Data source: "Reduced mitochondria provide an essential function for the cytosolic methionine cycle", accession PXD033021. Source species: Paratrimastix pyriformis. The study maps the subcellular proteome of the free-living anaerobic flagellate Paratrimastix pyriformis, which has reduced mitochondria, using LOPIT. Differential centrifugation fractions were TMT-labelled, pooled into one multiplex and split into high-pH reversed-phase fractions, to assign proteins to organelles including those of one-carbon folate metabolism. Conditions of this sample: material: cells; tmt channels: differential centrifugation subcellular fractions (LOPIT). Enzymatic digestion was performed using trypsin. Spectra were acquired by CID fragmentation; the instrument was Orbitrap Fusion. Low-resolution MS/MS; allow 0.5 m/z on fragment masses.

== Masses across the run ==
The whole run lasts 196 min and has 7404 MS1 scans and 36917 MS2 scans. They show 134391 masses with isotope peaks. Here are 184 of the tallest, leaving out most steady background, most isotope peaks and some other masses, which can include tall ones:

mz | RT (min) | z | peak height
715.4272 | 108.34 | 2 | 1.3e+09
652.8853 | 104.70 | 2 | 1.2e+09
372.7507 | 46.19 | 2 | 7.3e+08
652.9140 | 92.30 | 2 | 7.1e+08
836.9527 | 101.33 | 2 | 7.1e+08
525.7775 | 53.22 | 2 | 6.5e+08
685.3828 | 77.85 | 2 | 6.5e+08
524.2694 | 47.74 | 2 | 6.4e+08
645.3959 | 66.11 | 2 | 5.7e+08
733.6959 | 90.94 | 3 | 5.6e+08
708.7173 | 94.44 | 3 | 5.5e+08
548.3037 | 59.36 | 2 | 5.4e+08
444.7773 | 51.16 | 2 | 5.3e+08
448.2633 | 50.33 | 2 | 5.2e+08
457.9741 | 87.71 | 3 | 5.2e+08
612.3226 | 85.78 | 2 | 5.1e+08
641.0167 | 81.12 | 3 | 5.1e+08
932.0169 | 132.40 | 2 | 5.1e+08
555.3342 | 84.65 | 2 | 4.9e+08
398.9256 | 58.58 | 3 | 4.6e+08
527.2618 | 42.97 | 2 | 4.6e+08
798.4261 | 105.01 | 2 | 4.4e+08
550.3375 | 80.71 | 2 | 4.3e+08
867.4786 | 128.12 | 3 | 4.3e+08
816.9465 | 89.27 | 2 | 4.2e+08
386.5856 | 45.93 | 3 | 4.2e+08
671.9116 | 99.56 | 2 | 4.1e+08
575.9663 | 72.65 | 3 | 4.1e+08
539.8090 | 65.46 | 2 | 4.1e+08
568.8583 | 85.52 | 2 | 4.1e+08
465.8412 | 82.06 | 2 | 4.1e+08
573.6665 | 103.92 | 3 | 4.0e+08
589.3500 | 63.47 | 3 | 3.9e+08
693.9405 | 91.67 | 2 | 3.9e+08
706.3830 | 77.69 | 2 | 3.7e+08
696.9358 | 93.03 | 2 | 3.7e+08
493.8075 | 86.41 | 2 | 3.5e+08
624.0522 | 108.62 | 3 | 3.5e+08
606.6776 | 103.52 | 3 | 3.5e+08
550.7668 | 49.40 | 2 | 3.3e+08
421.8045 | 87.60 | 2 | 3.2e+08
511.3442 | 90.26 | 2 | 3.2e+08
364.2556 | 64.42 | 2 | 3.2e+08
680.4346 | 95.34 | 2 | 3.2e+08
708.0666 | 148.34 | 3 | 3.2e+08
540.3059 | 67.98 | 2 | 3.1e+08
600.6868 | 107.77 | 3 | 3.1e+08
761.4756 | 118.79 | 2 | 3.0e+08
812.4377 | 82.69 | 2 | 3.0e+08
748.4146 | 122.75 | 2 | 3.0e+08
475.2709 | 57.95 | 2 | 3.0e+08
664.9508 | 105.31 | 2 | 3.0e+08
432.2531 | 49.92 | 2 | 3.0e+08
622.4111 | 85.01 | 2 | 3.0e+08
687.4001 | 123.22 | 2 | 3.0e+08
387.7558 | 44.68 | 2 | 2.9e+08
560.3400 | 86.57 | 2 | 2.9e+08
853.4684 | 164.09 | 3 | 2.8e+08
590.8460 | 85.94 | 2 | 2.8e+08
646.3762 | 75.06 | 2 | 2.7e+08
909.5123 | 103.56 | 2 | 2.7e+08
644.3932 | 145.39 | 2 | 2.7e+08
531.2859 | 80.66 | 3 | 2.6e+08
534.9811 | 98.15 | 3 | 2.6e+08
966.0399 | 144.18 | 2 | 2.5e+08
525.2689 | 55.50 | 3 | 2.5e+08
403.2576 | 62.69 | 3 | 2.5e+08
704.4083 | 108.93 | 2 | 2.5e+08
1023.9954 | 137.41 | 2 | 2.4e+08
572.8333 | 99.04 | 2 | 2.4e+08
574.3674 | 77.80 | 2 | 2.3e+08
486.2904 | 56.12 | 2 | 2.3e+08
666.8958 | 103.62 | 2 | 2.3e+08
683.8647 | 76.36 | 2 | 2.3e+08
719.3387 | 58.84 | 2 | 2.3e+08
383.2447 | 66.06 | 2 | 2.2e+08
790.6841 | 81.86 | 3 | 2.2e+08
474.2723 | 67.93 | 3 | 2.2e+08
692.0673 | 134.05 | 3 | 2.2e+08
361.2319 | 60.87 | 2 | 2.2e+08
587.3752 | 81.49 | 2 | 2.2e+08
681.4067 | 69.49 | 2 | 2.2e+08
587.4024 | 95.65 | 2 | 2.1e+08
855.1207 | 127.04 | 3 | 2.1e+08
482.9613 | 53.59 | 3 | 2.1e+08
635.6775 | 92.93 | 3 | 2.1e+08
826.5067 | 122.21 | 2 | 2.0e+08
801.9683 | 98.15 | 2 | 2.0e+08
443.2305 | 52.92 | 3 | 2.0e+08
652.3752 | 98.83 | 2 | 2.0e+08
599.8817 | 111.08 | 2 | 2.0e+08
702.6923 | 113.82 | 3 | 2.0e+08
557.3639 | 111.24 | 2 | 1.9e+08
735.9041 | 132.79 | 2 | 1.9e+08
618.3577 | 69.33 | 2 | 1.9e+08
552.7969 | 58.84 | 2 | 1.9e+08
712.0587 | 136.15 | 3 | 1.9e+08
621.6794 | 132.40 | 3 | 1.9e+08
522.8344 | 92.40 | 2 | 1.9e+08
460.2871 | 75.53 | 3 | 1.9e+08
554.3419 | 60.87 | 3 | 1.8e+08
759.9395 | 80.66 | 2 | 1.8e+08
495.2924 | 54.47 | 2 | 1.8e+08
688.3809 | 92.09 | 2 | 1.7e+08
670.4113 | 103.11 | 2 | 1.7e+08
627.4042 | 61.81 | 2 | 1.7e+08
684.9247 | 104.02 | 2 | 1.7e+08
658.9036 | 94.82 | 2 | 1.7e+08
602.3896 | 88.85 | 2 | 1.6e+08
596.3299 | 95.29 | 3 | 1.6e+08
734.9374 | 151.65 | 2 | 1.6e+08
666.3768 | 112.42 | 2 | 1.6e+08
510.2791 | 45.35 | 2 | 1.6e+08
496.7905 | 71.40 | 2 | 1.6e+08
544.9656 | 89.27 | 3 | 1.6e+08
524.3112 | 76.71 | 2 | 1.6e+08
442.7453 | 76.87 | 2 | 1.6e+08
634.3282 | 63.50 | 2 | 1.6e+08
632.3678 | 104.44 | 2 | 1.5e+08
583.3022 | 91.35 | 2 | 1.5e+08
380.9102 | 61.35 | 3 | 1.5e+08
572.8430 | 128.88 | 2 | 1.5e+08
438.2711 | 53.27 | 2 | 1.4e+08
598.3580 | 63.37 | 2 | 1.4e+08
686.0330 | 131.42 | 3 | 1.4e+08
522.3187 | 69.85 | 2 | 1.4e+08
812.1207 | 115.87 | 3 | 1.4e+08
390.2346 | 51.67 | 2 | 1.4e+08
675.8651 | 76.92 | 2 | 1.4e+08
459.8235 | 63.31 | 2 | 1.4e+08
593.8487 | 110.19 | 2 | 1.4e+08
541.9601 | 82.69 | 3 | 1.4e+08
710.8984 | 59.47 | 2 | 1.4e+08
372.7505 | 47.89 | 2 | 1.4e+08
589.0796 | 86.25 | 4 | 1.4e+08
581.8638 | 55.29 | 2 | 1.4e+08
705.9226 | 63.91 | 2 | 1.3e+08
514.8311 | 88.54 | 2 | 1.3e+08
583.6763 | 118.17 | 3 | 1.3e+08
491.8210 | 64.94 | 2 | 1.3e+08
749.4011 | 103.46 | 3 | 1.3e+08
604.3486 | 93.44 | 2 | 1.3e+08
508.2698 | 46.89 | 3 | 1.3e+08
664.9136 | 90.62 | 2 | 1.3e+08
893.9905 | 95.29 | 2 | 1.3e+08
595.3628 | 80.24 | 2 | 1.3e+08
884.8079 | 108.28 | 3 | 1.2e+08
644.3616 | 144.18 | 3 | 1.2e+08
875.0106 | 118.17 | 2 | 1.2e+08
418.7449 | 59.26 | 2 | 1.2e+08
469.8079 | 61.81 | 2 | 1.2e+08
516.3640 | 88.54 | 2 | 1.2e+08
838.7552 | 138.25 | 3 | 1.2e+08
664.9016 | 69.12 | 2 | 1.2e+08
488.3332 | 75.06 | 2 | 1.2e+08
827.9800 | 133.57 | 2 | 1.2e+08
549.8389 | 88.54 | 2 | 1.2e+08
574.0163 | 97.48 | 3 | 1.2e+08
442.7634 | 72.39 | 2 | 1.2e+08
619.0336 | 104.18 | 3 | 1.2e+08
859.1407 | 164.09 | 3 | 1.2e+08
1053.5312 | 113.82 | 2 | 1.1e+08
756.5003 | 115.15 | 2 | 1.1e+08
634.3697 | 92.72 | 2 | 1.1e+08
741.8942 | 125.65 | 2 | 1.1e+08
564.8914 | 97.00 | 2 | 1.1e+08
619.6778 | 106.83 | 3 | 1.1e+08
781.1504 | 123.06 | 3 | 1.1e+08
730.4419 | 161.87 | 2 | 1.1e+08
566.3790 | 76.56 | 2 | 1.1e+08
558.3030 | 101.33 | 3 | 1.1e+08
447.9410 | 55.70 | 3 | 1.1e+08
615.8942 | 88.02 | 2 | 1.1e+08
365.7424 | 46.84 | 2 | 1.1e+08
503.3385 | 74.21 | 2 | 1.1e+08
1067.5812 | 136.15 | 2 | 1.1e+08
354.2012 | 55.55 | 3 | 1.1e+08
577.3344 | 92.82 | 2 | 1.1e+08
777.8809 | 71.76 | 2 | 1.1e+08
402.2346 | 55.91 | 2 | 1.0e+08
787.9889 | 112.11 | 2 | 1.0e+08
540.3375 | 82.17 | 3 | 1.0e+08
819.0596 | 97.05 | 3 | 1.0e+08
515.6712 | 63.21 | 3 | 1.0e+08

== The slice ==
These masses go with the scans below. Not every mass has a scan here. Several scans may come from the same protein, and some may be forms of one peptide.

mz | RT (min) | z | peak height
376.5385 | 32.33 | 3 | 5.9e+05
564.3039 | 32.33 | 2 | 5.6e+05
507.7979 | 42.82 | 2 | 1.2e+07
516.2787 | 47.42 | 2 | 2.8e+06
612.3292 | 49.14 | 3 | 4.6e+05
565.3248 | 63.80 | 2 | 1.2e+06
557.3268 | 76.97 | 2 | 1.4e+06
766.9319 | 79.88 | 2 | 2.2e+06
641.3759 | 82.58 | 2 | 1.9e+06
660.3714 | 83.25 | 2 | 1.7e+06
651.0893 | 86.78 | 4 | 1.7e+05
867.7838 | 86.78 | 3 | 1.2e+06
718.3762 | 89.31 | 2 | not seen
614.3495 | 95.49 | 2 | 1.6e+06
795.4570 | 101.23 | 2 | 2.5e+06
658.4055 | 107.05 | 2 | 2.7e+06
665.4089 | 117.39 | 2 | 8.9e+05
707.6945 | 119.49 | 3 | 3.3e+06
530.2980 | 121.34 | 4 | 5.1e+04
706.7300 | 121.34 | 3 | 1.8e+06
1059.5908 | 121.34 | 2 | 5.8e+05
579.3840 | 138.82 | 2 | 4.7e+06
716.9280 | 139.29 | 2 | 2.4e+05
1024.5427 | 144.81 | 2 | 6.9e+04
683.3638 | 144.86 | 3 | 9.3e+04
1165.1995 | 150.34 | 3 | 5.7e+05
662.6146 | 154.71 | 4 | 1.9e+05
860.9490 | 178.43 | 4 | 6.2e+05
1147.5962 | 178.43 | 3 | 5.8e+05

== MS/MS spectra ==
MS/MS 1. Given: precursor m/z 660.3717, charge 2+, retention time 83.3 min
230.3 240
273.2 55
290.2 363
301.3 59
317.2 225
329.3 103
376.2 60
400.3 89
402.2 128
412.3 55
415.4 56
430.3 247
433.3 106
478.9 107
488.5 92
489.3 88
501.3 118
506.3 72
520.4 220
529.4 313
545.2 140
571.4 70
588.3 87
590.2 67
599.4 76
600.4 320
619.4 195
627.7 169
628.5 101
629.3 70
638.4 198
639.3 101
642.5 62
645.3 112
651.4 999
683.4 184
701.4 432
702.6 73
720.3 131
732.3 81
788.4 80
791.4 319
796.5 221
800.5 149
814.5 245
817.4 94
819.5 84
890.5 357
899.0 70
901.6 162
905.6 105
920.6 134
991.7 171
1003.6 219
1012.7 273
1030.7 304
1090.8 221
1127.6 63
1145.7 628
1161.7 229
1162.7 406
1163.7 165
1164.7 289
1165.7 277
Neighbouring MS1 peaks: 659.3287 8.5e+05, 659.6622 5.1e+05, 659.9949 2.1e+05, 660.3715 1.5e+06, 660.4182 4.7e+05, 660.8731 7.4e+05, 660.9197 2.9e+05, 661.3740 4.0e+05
Peptide: [TMT6plex]-SIVATISEDR (confidence 99%)
Interpreted peaks: 290.2: y2+, 506.3: y4+, 619.4: y5+, 720.3: y6+, 791.4: y7+, 890.5: y8+, 1003.6: y9+, 317.2: b1+, 430.3: b2+, 529.4: b3+, 600.4: b4+, 701.4: b5+, 814.5: b6+, 901.6: b7+, 1030.7: b8+, 1145.7: b9+, 273.2: y2-NH3+, 301.3: y5-H2O++, 412.3: b2-H2O+, 683.4: b5-H2O+, 796.5: b6-H2O+, 1012.7: b8-H2O+, 1127.6: b9-H2O+, 501.3: a3+, 402.2: a2+ or y3-NH3+, 651.4: parent-H2O++, 702.6: b5+ isotope

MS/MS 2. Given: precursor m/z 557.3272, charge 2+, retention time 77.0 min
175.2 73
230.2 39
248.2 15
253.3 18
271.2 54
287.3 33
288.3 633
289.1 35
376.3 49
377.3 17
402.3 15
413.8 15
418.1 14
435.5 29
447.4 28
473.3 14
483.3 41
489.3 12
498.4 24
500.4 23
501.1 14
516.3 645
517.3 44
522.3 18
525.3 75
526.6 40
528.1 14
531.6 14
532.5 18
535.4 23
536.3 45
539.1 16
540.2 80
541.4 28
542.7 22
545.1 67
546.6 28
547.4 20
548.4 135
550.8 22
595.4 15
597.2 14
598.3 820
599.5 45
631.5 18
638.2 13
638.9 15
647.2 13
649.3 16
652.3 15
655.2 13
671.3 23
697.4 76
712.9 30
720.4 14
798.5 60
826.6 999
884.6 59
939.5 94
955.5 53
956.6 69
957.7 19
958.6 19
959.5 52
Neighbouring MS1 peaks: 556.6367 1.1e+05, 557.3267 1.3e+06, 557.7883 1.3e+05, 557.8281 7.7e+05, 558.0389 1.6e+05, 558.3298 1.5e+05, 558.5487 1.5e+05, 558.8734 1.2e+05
Peptide: [TMT6plex]-GPVDVEIR (confidence 99%)
Interpreted peaks: 175.2: y1+, 288.3: y2+, 516.3: y4+, 287.3: b1+, 483.3: b3+, 598.3: b4+, 697.4: b5+, 826.6: b6+, 939.5: b7+, 271.2: y2-NH3+, 798.5: a6+, 548.4: parent-H2O++, 517.3: y4+ isotope, 599.5: b4+ isotope

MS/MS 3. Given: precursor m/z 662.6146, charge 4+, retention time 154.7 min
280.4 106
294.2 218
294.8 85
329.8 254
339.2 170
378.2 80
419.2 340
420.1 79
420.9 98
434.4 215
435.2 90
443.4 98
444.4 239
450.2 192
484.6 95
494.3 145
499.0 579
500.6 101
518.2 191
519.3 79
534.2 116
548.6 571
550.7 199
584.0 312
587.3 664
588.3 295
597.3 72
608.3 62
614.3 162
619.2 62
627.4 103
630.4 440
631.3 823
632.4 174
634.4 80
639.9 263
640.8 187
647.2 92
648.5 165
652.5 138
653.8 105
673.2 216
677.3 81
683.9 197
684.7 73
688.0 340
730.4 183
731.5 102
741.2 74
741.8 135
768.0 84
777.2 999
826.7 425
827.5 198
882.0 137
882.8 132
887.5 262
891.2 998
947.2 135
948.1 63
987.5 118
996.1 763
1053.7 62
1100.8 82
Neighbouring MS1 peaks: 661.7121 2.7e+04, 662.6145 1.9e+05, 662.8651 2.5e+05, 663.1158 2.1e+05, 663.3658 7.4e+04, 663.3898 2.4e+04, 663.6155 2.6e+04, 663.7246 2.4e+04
Peptide: [TMT6plex]-GYHAPLQVWAELADHVLVPFR (confidence 99%)
Interpreted peaks: 419.2: y3+, 518.2: y4+, 631.3: y5+, 730.4: y6+, 584.0: y10++, 648.5: y11++, 683.9: y12++, 777.2: y13++, 826.7: y14++, 947.2: y16++, 688.0: y18+++, 450.2: b2+, 587.3: b3+, 294.2: b3++, 329.8: b4++, 378.2: b5++, 499.0: b7++, 548.6: b8++, 677.3: b10++, 741.8: b11++, 891.2: b14++, 614.3: y5-NH3+, 768.0: y13-H2O++, 420.1: y3+ isotope, 519.3: y4+ isotope, 588.3: b3+ isotope, 632.4: y5+ isotope, 731.5: y6+ isotope

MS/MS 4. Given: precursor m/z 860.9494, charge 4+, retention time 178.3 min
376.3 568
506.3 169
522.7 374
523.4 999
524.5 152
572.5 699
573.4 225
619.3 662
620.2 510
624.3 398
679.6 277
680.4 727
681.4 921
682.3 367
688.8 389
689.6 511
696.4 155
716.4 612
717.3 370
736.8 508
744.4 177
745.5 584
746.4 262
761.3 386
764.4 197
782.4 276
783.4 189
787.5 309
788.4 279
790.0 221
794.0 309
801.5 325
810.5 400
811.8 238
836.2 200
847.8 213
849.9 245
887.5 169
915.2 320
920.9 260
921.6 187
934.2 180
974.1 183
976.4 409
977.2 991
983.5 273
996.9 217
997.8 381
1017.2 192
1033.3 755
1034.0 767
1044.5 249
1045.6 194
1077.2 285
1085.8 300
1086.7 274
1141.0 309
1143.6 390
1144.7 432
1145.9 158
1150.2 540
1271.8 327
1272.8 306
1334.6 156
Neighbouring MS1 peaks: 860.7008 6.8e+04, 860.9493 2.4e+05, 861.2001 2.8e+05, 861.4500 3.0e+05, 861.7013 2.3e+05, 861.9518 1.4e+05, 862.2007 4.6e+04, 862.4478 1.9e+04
Peptide: [TMT6plex]-FELPAQEVQC[Carbamidomethyl]FDEELPGDLLVTGTFK[TMT6plex] (confidence 99%)
Interpreted peaks: 376.3: y1+, 523.4: y2+, 624.3: y3+, 681.4: y4+, 782.4: y5+, 688.8: y11++, 745.5: y12++, 1085.8: y17++, 506.3: b2+, 619.3: b3+, 716.4: b4+, 787.5: b5+, 1044.5: b7+, 1143.6: b8+, 790.0: b11++, 976.4: b14++, 1033.3: b15++, 764.4: y5-H2O+, 887.5: a6+, 1271.8: b20-H2O++ or b9+, 524.5: y2+ isotope, 682.3: y4+ isotope, 717.3: b4+ isotope, 1045.6: b7+ isotope

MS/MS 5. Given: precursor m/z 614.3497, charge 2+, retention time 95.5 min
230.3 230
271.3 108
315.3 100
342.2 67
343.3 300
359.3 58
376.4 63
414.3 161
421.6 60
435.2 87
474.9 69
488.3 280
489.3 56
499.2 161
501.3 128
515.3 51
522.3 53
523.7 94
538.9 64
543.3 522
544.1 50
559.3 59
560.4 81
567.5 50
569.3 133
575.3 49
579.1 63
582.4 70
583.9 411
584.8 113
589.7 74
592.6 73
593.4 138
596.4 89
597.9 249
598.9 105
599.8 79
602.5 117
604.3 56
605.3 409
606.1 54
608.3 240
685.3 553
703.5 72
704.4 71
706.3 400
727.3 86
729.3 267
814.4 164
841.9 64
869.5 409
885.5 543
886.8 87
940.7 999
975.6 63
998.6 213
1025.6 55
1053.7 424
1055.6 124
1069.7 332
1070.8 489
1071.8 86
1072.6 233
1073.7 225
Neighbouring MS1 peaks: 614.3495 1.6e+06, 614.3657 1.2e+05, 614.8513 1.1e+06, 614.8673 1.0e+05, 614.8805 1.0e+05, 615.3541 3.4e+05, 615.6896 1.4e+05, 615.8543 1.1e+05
Peptide: [TMT6plex]-LAEYYALR (confidence 98%)
Interpreted peaks: 359.3: y3+, 522.3: y4+, 685.3: y5+, 814.4: y6+, 885.5: y7+, 343.3: b1+, 414.3: b2+, 543.3: b3+, 706.3: b4+, 869.5: b5+, 940.7: b6+, 1053.7: b7+, 342.2: y3-NH3+, 315.3: a1+, 515.3: a3+, 1025.6: a7+, 605.3: parent-H2O++

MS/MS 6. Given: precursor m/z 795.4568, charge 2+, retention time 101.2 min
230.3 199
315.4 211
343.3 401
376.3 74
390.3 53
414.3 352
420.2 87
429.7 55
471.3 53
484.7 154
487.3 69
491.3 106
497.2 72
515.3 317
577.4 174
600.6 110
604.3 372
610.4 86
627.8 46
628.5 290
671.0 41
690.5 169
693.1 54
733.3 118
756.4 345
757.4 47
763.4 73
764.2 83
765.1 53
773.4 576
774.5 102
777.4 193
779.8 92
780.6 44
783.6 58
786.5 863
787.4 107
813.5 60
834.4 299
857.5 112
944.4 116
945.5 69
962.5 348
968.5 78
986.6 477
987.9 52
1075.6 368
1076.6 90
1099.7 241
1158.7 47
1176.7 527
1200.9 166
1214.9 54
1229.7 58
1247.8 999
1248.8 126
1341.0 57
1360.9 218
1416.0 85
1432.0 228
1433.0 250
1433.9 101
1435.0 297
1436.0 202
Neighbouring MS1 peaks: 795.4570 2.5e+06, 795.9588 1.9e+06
Peptide: [TMT6plex]-IATLQTEITSAGR (confidence 99%)
Interpreted peaks: 390.3: y4+, 491.3: y5+, 604.3: y6+, 733.3: y7+, 834.4: y8+, 962.5: y9+, 1075.6: y10+, 1176.7: y11+, 1247.8: y12+, 343.3: b1+, 414.3: b2+, 515.3: b3+, 628.5: b4+, 756.4: b5+, 857.5: b6+, 986.6: b7+, 1099.7: b8+, 1200.9: b9+, 1416.0: b12+, 944.4: y9-H2O+, 1158.7: y11-H2O+, 1229.7: y12-H2O+, 497.2: b3-H2O+, 610.4: b4-H2O+, 968.5: b7-H2O+, 1341.0: b11-H2O+, 315.4: a1+, 487.3: a3+, 600.6: a4+, 786.5: parent-H2O++, 757.4: b5+ isotope, 1076.6: y10+ isotope, 1248.8: y12+ isotope

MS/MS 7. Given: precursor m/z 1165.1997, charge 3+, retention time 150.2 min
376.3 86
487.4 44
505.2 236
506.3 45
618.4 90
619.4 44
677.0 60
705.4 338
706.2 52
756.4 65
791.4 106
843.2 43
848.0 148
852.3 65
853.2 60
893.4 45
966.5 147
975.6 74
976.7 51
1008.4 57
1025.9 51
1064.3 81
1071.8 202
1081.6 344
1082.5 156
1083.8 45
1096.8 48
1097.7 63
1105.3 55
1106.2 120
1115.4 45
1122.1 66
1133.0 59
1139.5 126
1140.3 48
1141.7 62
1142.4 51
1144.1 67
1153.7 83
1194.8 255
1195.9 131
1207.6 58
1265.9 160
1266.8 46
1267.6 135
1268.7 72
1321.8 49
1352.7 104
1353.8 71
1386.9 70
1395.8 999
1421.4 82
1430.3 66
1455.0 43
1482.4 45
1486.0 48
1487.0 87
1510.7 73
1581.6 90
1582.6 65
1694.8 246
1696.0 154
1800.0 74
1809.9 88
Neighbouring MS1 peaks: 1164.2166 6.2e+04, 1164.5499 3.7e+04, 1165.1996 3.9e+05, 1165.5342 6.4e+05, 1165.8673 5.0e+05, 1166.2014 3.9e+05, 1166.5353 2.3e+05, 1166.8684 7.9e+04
Peptide: [TMT6plex]-NADM[Oxidation]SEDMQQDAIDC[Carbamidomethyl]ATSALDNFSIEK[TMT6plex] (confidence 98%)
Interpreted peaks: 376.3: y1+, 505.2: y2+, 618.4: y3+, 705.4: y4+, 852.3: y5+, 966.5: y6+, 1081.6: y7+, 1194.8: y8+, 1265.9: y9+, 1352.7: y10+, 677.0: y10++, 843.2: y13++, 1800.0: y14+, 893.4: b6+, 1008.4: b7+, 1139.5: b8+, 1267.6: b9+, 1510.7: b11+, 1581.6: b12+, 791.4: b12++, 1694.8: b13+, 848.0: b13++, 1809.9: b14+, 1071.8: b17++, 1321.8: b22++, 487.4: y2-H2O+, 1106.2: b18-H2O++, 1141.7: b19-H2O++, 506.3: y2+ isotope, 619.4: y3+ isotope, 706.2: y4+ isotope, 1082.5: y7+ isotope, 1195.9: y8+ isotope, 1266.8: y9+ isotope, 1268.7: b9+ isotope, 1353.8: y10+ isotope, 1582.6: b12+ isotope, 1696.0: b13+ isotope

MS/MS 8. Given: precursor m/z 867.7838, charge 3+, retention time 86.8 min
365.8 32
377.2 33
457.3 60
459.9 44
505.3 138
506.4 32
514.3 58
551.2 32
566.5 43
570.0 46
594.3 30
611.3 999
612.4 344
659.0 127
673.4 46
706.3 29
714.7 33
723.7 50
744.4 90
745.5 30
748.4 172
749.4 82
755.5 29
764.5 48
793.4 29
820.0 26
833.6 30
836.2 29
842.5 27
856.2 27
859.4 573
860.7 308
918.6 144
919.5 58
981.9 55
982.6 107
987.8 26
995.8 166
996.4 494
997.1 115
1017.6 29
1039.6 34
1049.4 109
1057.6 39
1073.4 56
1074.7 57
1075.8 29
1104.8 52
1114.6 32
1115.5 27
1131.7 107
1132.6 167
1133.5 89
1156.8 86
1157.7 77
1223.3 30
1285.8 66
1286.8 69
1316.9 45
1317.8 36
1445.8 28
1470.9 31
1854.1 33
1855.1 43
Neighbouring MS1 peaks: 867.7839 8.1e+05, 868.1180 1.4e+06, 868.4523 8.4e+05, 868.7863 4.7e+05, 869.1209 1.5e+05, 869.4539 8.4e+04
Peptide: [TMT6plex]-FQPAADPTVEGQGGVGLHPGPAGGR (confidence 99%)
Interpreted peaks: 457.3: y5+, 514.3: y6+, 611.3: y7+, 748.4: y8+, 918.6: y10+, 459.9: y10++, 1017.6: y11+, 1074.7: y12+, 1131.7: y13+, 566.5: y13++, 659.0: y15++, 1445.8: y16+, 1049.4: y23++, 377.2: b1+, 505.3: b2+, 673.4: b4+, 744.4: b5+, 859.4: b6+, 1057.6: b8+, 1156.8: b9+, 1470.9: b12+, 1854.1: b17+, 996.4: b18++, 594.3: y7-NH3+, 1114.6: y13-NH3+, 1039.6: b8-H2O+, 755.5: b13-H2O++, 833.6: b15-H2O++, 506.4: b2+ isotope, 612.4: y7+ isotope, 745.5: b5+ isotope, 749.4: y8+ isotope, 919.5: y10+ isotope, 1075.8: y12+ isotope, 1115.5: y13-NH3+ isotope, 1157.7: b9+ isotope, 1855.1: b17+ isotope

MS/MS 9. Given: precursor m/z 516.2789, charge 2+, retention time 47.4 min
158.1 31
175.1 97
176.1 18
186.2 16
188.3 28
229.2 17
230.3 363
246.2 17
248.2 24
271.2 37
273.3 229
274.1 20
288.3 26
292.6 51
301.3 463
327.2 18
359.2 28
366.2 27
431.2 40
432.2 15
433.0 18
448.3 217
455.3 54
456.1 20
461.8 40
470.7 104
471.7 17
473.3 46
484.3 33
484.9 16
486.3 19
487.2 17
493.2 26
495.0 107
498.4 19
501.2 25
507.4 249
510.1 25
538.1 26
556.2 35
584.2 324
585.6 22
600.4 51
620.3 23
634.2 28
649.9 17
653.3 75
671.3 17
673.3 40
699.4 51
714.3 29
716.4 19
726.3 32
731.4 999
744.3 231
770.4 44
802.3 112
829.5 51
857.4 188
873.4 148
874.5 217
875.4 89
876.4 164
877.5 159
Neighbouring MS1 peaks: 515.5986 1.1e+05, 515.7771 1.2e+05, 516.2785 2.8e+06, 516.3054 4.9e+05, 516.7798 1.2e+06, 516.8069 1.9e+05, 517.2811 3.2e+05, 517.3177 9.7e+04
Peptide: [TMT6plex]-APGEC[Carbamidomethyl]LR (confidence 99%)
Interpreted peaks: 175.1: y1+, 288.3: y2+, 448.3: y3+, 634.2: y5+, 731.4: y6+, 366.2: y6++, 301.3: b1+, 455.3: b3+, 584.2: b4+, 744.3: b5+, 857.4: b6+, 158.1: y1-NH3+, 271.2: y2-NH3+, 431.2: y3-NH3+, 714.3: y6-NH3+, 726.3: b5-H2O+, 273.3: a1+, 829.5: a6+, 507.4: parent-H2O++, 432.2: y3-NH3+ isotope, 456.1: b3+ isotope

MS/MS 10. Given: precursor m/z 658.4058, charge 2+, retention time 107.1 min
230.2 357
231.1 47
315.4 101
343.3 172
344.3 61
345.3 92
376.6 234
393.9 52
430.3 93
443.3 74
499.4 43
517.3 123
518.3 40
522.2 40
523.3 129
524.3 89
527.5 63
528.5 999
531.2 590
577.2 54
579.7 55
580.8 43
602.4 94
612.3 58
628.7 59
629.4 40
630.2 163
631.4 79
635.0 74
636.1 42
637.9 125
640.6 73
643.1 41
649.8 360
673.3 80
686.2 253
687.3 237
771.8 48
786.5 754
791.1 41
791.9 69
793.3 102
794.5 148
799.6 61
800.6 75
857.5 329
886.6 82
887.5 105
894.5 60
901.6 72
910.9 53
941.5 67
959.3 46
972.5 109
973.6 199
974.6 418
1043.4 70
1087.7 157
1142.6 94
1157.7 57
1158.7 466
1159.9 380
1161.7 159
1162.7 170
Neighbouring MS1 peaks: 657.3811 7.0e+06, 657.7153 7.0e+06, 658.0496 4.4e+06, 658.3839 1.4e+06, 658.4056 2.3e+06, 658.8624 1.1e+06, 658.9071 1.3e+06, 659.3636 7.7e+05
Peptide: [TMT6plex]-ISSIYFK[TMT6plex] (confidence 99%)
Interpreted peaks: 523.3: y2+, 686.2: y3+, 799.6: y4+, 886.6: y5+, 973.6: y6+, 343.3: b1+, 430.3: b2+, 517.3: b3+, 630.2: b4+, 793.3: b5+, 499.4: b3-H2O+, 612.3: b4-H2O+, 315.4: a1+, 602.4: a4+, 649.8: parent-H2O++, 518.3: b3+ isotope, 631.4: b4+ isotope

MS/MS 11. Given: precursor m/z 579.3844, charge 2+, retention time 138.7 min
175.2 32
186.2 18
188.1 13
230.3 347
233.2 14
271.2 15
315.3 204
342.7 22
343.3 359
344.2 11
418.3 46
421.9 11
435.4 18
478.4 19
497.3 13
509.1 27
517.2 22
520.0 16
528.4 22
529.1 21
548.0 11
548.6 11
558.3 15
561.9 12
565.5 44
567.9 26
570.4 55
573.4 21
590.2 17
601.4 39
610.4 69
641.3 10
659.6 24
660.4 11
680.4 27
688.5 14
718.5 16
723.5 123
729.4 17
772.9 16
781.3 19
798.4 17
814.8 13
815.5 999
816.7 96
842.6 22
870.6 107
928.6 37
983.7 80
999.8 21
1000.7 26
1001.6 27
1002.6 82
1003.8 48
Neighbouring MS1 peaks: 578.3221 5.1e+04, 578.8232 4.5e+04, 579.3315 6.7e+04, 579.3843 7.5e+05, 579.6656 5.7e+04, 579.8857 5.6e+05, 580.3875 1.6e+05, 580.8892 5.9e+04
Peptide: [TMT6plex]-IPGILFLR (confidence 99%)
Interpreted peaks: 175.2: y1+, 435.4: y3+, 815.5: y7+, 343.3: b1+, 610.4: b4+, 723.5: b5+, 870.6: b6+, 983.7: b7+, 418.3: y3-NH3+, 315.3: a1+, 842.6: a6+, 570.4: parent-H2O++

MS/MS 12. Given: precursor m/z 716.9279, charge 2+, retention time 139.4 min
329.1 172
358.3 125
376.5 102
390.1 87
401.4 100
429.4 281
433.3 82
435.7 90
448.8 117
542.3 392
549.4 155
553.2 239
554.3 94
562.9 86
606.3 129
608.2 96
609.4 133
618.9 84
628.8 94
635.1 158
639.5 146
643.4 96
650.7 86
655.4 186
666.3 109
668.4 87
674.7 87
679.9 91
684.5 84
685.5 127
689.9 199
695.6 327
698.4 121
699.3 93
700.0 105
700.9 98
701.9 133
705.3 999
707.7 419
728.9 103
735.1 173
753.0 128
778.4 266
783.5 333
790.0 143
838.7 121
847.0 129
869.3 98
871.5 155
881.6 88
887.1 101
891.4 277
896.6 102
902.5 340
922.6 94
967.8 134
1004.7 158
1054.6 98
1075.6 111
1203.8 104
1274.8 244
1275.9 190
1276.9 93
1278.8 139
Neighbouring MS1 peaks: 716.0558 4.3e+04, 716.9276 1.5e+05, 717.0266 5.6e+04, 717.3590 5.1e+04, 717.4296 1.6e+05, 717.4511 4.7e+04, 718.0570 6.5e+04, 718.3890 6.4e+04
Peptide: [TMT6plex]-GAALLGALASFGR (confidence 99%)
Interpreted peaks: 778.4: y8+, 891.4: y9+, 1004.7: y10+, 1075.6: y11+, 358.3: b2+, 429.4: b3+, 542.3: b4+, 655.4: b5+, 783.5: b7+, 896.6: b8+, 1054.6: b10+, 401.4: a3+, 707.7: parent-H2O++

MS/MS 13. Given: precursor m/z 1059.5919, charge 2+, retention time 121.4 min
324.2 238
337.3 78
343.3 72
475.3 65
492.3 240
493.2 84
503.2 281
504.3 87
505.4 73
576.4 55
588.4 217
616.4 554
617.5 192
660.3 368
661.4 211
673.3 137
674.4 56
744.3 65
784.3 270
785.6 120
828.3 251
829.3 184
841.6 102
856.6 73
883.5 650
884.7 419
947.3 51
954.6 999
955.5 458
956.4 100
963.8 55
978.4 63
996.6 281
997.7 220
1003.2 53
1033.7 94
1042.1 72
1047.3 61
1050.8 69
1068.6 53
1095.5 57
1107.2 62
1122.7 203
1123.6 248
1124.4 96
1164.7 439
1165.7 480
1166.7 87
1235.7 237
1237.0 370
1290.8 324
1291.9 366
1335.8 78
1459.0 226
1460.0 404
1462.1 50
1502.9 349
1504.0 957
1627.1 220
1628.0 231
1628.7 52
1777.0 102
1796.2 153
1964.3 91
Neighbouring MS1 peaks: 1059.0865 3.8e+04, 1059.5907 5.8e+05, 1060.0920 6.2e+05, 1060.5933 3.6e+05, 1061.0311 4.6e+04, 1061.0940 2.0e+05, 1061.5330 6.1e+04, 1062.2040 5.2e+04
Peptide: [TMT6plex]-LC[Carbamidomethyl]LPAVAPAPAPAPAPAPAH (confidence 99%)
Interpreted peaks: 324.2: y3+, 492.3: y5+, 660.3: y7+, 828.3: y9+, 996.6: y11+, 1164.7: y13+, 1235.7: y14+, 1502.9: y17+, 343.3: b1+, 503.2: b2+, 616.4: b3+, 784.3: b5+, 883.5: b6+, 954.6: b7+, 1122.7: b9+, 1290.8: b11+, 1459.0: b13+, 1627.1: b15+, 978.4: y11-H2O+, 1033.7: b8-H2O+, 1777.0: b17-H2O+, 588.4: a3+, 1050.8: parent-H2O++, 493.2: y5+ isotope, 504.3: b2+ isotope, 617.5: b3+ isotope, 884.7: b6+ isotope, 955.5: b7+ isotope, 997.7: y11+ isotope, 1628.0: b15+ isotope

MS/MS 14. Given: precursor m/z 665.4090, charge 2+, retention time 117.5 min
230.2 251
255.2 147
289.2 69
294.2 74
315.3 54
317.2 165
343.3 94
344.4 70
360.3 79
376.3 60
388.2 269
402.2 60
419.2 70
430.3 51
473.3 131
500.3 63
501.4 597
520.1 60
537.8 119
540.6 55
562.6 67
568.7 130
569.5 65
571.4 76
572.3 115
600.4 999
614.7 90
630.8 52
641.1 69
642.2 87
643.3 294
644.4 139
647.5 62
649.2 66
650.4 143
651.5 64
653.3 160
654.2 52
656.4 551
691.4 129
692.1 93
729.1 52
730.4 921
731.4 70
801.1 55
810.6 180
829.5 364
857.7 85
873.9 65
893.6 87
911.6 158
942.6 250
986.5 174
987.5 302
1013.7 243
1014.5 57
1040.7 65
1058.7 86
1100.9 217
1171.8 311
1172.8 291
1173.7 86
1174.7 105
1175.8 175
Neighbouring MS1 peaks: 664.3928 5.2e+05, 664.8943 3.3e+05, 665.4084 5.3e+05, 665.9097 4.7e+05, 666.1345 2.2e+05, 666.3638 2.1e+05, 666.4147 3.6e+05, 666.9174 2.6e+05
Peptide: [TMT6plex]-SALVPITFPR (confidence 99%)
Interpreted peaks: 419.2: y3+, 520.1: y4+, 730.4: y6+, 829.5: y7+, 942.6: y8+, 1013.7: y9+, 317.2: b1+, 388.2: b2+, 501.4: b3+, 600.4: b4+, 810.6: b6+, 911.6: b7+, 1058.7: b8+, 255.2: y2-NH3+, 402.2: y3-NH3+, 893.6: b7-H2O+, 1040.7: b8-H2O+, 289.2: a1+, 360.3: a2+, 473.3: a3+, 656.4: parent-H2O++, 731.4: y6+ isotope, 1014.5: y9+ isotope

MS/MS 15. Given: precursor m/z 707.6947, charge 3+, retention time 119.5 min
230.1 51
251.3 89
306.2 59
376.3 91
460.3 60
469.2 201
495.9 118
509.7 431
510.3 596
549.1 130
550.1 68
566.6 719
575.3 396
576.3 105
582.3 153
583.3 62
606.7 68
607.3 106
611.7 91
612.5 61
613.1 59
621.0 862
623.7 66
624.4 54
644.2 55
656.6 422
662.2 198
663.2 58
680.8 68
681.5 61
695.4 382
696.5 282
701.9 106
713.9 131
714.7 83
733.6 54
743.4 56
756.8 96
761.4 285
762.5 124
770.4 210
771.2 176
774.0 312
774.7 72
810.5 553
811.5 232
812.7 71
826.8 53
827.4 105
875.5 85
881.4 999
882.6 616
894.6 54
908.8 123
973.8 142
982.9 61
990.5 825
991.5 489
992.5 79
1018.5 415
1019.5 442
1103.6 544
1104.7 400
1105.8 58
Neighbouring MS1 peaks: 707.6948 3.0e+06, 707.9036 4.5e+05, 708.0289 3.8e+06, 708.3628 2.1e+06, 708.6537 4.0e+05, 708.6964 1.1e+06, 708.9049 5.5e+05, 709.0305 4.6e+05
Peptide: [TMT6plex]-MVDSVNDLHADLIYMR (confidence 99%)
Interpreted peaks: 306.2: y2+, 469.2: y3+, 582.3: y4+, 695.4: y5+, 810.5: y6+, 881.4: y7+, 1018.5: y8+, 509.7: y8++, 566.6: y9++, 623.7: y10++, 680.8: y11++, 774.0: y13++, 460.3: b2+, 575.3: b3+, 662.2: b4+, 761.4: b5+, 875.5: b6+, 990.5: b7+, 495.9: b7++, 1103.6: b8+, 621.0: b9++, 656.6: b10++, 713.9: b11++, 770.4: b12++, 827.4: b13++, 908.8: b14++, 973.8: b15++, 743.4: b5-H2O+, 701.9: parent-H2O+++, 576.3: b3+ isotope, 583.3: y4+ isotope, 663.2: b4+ isotope, 762.5: b5+ isotope, 811.5: y6+ isotope, 882.6: y7+ isotope, 991.5: b7+ isotope, 1104.7: b8+ isotope

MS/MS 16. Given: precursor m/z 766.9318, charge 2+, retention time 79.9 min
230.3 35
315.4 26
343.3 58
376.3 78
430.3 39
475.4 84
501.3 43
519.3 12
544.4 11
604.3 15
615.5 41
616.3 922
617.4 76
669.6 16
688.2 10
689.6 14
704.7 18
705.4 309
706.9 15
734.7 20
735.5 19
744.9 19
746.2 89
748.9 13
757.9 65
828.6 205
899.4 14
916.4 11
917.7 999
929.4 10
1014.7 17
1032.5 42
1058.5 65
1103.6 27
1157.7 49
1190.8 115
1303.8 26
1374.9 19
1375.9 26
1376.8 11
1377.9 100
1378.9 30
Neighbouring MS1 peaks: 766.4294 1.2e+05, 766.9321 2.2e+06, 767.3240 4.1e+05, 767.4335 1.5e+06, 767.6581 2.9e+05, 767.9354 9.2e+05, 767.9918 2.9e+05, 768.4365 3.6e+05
Peptide: [TMT6plex]-LSADPDTEVK[TMT6plex] (confidence 99%)
Interpreted peaks: 376.3: y1+, 475.4: y2+, 705.4: y4+, 917.7: y6+, 1032.5: y7+, 1103.6: y8+, 1190.8: y9+, 343.3: b1+, 430.3: b2+, 501.3: b3+, 616.3: b4+, 828.6: b6+, 1058.5: b8+, 1157.7: b9+, 315.4: a1+, 757.9: parent-H2O++, 617.4: b4+ isotope

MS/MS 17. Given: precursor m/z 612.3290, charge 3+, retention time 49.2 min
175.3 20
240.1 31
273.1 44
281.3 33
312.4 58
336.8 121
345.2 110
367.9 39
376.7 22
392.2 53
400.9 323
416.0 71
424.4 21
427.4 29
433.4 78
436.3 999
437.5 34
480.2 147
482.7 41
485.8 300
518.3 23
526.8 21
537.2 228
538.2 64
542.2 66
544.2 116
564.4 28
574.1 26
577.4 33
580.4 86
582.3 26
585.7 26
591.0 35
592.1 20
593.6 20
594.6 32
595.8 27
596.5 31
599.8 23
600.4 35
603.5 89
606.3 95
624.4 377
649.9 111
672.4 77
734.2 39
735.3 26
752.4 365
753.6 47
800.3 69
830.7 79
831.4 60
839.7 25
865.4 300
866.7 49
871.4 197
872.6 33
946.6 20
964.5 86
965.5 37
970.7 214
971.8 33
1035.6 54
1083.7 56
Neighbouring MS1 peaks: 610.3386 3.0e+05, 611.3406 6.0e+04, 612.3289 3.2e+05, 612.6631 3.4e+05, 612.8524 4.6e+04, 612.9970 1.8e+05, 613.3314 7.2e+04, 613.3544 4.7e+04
Peptide: [TMT6plex]-DAQQQAVLQSGPAHR (confidence 99%)
Interpreted peaks: 480.2: y4+, 537.2: y5+, 624.4: y6+, 752.4: y7+, 376.7: y7++, 865.4: y8+, 433.4: y8++, 964.5: y9+, 482.7: y9++, 1035.6: y10+, 518.3: y10++, 582.3: y11++, 345.2: b1+, 544.2: b3+, 672.4: b4+, 336.8: b4++, 800.3: b5+, 400.9: b5++, 871.4: b6+, 436.3: b6++, 970.7: b7+, 485.8: b7++, 1083.7: b8+, 649.9: b10++, 538.2: y5+ isotope, 872.6: b6+ isotope, 965.5: y9+ isotope, 971.8: b7+ isotope

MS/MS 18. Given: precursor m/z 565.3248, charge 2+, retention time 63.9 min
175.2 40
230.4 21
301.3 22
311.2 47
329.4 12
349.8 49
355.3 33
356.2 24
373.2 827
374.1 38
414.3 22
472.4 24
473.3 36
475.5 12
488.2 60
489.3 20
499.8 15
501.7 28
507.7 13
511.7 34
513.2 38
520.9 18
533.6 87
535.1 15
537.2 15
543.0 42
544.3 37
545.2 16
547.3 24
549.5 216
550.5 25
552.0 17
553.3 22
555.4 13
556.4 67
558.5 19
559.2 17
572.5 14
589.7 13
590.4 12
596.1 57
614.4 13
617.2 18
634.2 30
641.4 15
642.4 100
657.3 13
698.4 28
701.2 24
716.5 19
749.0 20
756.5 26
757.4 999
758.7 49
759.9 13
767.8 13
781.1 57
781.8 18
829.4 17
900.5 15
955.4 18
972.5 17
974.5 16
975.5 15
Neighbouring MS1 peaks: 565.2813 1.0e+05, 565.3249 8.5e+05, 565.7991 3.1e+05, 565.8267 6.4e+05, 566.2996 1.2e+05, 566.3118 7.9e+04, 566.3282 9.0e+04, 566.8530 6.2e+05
Peptide: [TMT6plex]-ALVEDPTR (confidence 99%)
Interpreted peaks: 175.2: y1+, 373.2: y3+, 488.2: y4+, 414.3: b2+, 513.2: b3+, 642.4: b4+, 757.4: b5+, 698.4: y6-H2O+, 556.4: parent-H2O++, 374.1: y3+ isotope, 489.3: y4+ isotope

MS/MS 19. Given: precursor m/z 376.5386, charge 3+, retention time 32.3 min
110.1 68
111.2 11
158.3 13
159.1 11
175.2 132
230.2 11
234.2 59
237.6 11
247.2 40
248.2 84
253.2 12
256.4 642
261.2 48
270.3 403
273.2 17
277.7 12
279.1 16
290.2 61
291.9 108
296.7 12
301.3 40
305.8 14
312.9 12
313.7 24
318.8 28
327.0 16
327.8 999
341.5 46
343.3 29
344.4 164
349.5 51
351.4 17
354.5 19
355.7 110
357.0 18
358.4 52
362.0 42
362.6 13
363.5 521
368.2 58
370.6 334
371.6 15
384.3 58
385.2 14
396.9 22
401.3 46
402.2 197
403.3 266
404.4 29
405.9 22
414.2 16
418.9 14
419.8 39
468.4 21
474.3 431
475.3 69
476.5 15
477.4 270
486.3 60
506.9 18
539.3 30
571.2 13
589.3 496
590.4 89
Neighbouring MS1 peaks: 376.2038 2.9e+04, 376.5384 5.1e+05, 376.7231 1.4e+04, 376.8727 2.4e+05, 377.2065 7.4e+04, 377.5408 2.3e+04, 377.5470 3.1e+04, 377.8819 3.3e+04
Peptide: [TMT6plex]-ATHDALDR (confidence 99%)
Interpreted peaks: 175.2: y1+, 290.2: y2+, 403.3: y3+, 474.3: y4+, 589.3: y5+, 301.3: b1+, 402.2: b2+, 539.3: b3+, 270.3: b3++, 327.8: b4++, 419.8: b6++, 477.4: b7++, 384.3: b2-H2O+, 363.5: b5++ or y6++, 370.6: parent-H2O+++, 110.1: imm H, 385.2: b2-H2O+ isotope, 404.4: y3+ isotope, 475.3: y4+ isotope, 590.4: y5+ isotope

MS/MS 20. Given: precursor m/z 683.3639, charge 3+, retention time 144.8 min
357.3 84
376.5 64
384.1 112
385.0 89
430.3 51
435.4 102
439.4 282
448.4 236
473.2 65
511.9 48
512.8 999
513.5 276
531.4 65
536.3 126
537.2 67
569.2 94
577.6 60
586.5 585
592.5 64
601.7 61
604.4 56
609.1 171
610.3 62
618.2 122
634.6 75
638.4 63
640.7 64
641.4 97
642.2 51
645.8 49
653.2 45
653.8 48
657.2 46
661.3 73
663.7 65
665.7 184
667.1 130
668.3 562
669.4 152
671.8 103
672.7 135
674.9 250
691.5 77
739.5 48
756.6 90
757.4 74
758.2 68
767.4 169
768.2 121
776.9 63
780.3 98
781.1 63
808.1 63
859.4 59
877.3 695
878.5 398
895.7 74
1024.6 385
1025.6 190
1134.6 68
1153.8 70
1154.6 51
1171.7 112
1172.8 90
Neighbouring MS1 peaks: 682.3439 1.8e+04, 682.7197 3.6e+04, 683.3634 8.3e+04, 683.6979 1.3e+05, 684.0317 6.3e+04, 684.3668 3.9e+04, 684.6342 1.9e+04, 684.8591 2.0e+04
Peptide: [TMT6plex]-EPIVVQEFPLMTEMR (confidence 99%)
Interpreted peaks: 536.3: y4+, 667.1: y5+, 780.3: y6+, 877.3: y7+, 439.4: y7++, 641.4: y10++, 569.2: b3+, 668.3: b4+, 767.4: b5+, 448.4: b6++, 1171.7: b8+, 586.5: b8++, 512.8: y8++ or b7++, 1024.6: b7+ or y8+, 669.4: b4+ isotope, 781.1: y6+ isotope, 878.5: y7+ isotope, 1172.8: b8+ isotope

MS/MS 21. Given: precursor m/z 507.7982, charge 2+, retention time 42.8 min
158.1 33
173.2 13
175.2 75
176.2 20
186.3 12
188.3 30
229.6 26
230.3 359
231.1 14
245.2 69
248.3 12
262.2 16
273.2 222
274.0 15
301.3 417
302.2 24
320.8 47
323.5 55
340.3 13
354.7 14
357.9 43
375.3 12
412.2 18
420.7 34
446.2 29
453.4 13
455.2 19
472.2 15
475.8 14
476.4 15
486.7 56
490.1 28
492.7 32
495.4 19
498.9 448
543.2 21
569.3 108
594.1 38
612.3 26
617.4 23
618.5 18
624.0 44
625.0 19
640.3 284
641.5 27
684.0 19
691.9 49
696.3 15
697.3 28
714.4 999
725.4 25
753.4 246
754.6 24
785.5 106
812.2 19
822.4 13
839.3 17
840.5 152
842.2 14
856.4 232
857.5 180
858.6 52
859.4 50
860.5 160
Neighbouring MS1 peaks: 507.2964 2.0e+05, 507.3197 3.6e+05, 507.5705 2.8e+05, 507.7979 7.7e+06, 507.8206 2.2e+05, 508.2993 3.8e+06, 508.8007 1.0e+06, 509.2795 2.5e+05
Peptide: [TMT6plex]-APGNAISR (confidence 99%)
Interpreted peaks: 175.2: y1+, 617.4: y6+, 714.4: y7+, 301.3: b1+, 569.3: b4+, 640.3: b5+, 753.4: b6+, 840.5: b7+, 158.1: y1-NH3+, 245.2: y2-NH3+, 543.2: y5-NH3+, 697.3: y7-NH3+, 273.2: a1+, 725.4: a6+, 498.9: parent-H2O++, 641.5: b5+ isotope

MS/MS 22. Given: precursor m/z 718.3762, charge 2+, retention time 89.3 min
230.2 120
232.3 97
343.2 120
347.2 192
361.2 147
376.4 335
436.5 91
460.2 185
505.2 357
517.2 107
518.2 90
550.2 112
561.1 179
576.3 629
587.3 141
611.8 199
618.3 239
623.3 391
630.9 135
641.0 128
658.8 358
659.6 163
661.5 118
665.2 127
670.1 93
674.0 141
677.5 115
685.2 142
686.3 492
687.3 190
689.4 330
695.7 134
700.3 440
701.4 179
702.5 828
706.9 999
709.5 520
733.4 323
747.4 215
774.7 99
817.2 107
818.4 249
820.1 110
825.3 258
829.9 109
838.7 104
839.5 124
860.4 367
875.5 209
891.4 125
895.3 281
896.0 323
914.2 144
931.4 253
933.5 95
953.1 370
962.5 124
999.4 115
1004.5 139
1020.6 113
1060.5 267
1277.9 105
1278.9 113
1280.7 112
Peptide: NVM[Oxidation]AEWLAEK[TMT6plex] (confidence 99%)
Interpreted peaks: 376.4: y1+, 505.2: y2+, 576.3: y3+, 689.4: y4+, 875.5: y5+, 1004.5: y6+, 611.8: y8++, 661.5: y9++, 361.2: b3+, 561.1: b5+, 747.4: b6+, 860.4: b7+, 931.4: b8+, 1060.5: b9+, 343.2: b3-H2O+, 709.5: parent-H2O++

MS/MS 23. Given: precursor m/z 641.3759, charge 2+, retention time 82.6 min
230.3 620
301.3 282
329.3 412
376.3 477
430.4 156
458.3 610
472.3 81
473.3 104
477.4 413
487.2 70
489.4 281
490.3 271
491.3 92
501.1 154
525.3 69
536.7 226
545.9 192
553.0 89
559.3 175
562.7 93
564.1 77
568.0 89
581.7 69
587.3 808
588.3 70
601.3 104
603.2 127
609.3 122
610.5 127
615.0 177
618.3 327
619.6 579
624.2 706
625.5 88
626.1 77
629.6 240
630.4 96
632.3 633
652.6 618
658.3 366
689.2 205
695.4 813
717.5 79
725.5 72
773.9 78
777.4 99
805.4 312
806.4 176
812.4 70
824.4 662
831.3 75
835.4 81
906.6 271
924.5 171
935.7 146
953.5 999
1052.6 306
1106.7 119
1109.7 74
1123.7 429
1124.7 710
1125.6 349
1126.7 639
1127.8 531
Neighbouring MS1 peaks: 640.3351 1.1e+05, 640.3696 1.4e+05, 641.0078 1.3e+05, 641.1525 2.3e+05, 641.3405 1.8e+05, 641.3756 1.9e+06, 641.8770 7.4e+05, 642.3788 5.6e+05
Peptide: [TMT6plex]-VEEAFTK[TMT6plex] (confidence 99%)
Interpreted peaks: 376.3: y1+, 477.4: y2+, 695.4: y4+, 824.4: y5+, 953.5: y6+, 329.3: b1+, 458.3: b2+, 587.3: b3+, 658.3: b4+, 805.4: b5+, 906.6: b6+, 301.3: a1+, 430.4: a2+, 559.3: a3+, 777.4: a5+, 632.3: parent-H2O++, 588.3: b3+ isotope, 806.4: b5+ isotope

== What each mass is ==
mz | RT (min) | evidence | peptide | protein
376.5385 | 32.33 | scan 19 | [TMT6plex]-ATHDALDR | Phosphatidylinositol glycan anchor biosynthesis class U protein (A0ABQ8UVR3)
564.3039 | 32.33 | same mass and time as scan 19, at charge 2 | [TMT6plex]-ATHDALDR | Phosphatidylinositol glycan anchor biosynthesis class U protein (A0ABQ8UVR3)
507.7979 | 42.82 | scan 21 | [TMT6plex]-APGNAISR | Kinesin-like protein (A0ABQ8UFJ9)
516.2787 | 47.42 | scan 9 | [TMT6plex]-APGEC[Carbamidomethyl]LR | Membrane-associated apoptosis protein (A0ABQ8UUG7)
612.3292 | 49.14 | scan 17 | [TMT6plex]-DAQQQAVLQSGPAHR | Membrane-associated apoptosis protein (A0ABQ8UUG7)
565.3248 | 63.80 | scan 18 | [TMT6plex]-ALVEDPTR | Phosphatidylinositol glycan anchor biosynthesis class U protein (A0ABQ8UVR3)
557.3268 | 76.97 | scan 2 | [TMT6plex]-GPVDVEIR | Emp24/gp25L/p24 family protein (A0ABQ8UFQ6)
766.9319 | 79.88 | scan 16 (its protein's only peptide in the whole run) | [TMT6plex]-LSADPDTEVK[TMT6plex] | Vacuolar protein 14 C-terminal Fig4-binding domain-containing protein (A0ABQ8UDT2) (rests on one peptide)
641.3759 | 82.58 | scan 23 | [TMT6plex]-VEEAFTK[TMT6plex] | Phosphatidylinositol glycan anchor biosynthesis class U protein (A0ABQ8UVR3)
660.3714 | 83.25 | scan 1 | [TMT6plex]-SIVATISEDR | Cilia- and flagella-associated protein 57 (A0ABQ8UFZ9)
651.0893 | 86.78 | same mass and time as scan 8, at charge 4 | [TMT6plex]-FQPAADPTVEGQGGVGLHPGPAGGR | Hydrolase (A0ABQ8UVR1)
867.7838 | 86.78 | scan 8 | [TMT6plex]-FQPAADPTVEGQGGVGLHPGPAGGR | Hydrolase (A0ABQ8UVR1)
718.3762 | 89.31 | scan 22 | NVM[Oxidation]AEWLAEK[TMT6plex] | Kinesin-like protein (A0ABQ8UFJ9)
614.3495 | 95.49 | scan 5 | [TMT6plex]-LAEYYALR | Membrane-associated apoptosis protein (A0ABQ8UUG7)
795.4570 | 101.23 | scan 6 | [TMT6plex]-IATLQTEITSAGR | Cilia- and flagella-associated protein 57 (A0ABQ8UFZ9)
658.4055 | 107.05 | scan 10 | [TMT6plex]-ISSIYFK[TMT6plex] | Kinesin-like protein (A0ABQ8UFJ9)
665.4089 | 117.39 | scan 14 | [TMT6plex]-SALVPITFPR | Kinesin-like protein (A0ABQ8UFJ9)
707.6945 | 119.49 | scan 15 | [TMT6plex]-MVDSVNDLHADLIYMR | Emp24/gp25L/p24 family protein (A0ABQ8UFQ6)
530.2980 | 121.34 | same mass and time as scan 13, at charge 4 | [TMT6plex]-LC[Carbamidomethyl]LPAVAPAPAPAPAPAPAH | Hydrolase (A0ABQ8UNH1)
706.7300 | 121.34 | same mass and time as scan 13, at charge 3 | [TMT6plex]-LC[Carbamidomethyl]LPAVAPAPAPAPAPAPAH | Hydrolase (A0ABQ8UNH1)
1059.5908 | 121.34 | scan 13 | [TMT6plex]-LC[Carbamidomethyl]LPAVAPAPAPAPAPAPAH | Hydrolase (A0ABQ8UNH1)
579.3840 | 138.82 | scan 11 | [TMT6plex]-IPGILFLR | Hydrolase (A0ABQ8UNH1)
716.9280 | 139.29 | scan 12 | [TMT6plex]-GAALLGALASFGR | Hydrolase (A0ABQ8UVR1)
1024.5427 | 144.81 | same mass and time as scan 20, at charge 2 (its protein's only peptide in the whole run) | [TMT6plex]-EPIVVQEFPLMTEMR | Uncharacterized protein (A0ABQ8UCG0) (rests on one peptide)
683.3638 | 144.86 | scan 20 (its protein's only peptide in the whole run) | [TMT6plex]-EPIVVQEFPLMTEMR | Uncharacterized protein (A0ABQ8UCG0) (rests on one peptide)
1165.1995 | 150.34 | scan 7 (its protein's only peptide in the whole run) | [TMT6plex]-NADM[Oxidation]SEDMQQDAIDC[Carbamidomethyl]ATSALDNFSIEK[TMT6plex] | Dynein light chain LC6 (A0ABQ8UJB2) (rests on one peptide)
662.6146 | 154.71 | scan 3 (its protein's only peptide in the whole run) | [TMT6plex]-GYHAPLQVWAELADHVLVPFR | Mannosyltransferase (A0ABQ8UB77) (rests on one peptide)
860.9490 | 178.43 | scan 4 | [TMT6plex]-FELPAQEVQC[Carbamidomethyl]FDEELPGDLLVTGTFK[TMT6plex] | Emp24/gp25L/p24 family protein (A0ABQ8UFQ6)
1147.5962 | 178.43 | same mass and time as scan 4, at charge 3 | [TMT6plex]-FELPAQEVQC[Carbamidomethyl]FDEELPGDLLVTGTFK[TMT6plex] | Emp24/gp25L/p24 family protein (A0ABQ8UFQ6)

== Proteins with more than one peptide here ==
- Scans 1 and 6: 2 peptides of Cilia- and flagella-associated protein 57 (PAPYR_6134, A0ABQ8UFZ9). These scans cover residues 24-33 and 671-683 of its 1096 residues.
- Scans 2, 4 and 15: 3 peptides of Emp24/gp25L/p24 family protein (PAPYR_7325, A0ABQ8UFQ6). These scans cover residues 19-44, 132-139 and 141-156 of its 209 residues.
- Scans 5, 9 and 17: 3 peptides of Membrane-associated apoptosis protein (PAPYR_1946, A0ABQ8UUG7). These scans cover residues 347-361, 826-832 and 1339-1346 of its 1672 residues.
- Scans 8 and 12: 2 peptides of Hydrolase (PAPYR_455, A0ABQ8UVR1). These scans cover residues 792-816 and 883-895 of its 1192 residues.
- Scans 10, 14, 21 and 22: 4 peptides of Kinesin-like protein (PAPYR_8701, A0ABQ8UFJ9). These scans cover residues 762-771, 828-837, 938-945 and 949-955 of its 988 residues.
- Scans 11 and 13: 2 peptides of Hydrolase (PAPYR_5102, A0ABQ8UNH1). These scans cover residues 77-84 and 244-263 of its 263 residues.
- Scans 18, 19 and 23: 3 peptides of Phosphatidylinositol glycan anchor biosynthesis class U protein (PAPYR_446, A0ABQ8UVR3). These scans cover residues 1699-1706, 1857-1864 and 2153-2159 of its 2279 residues.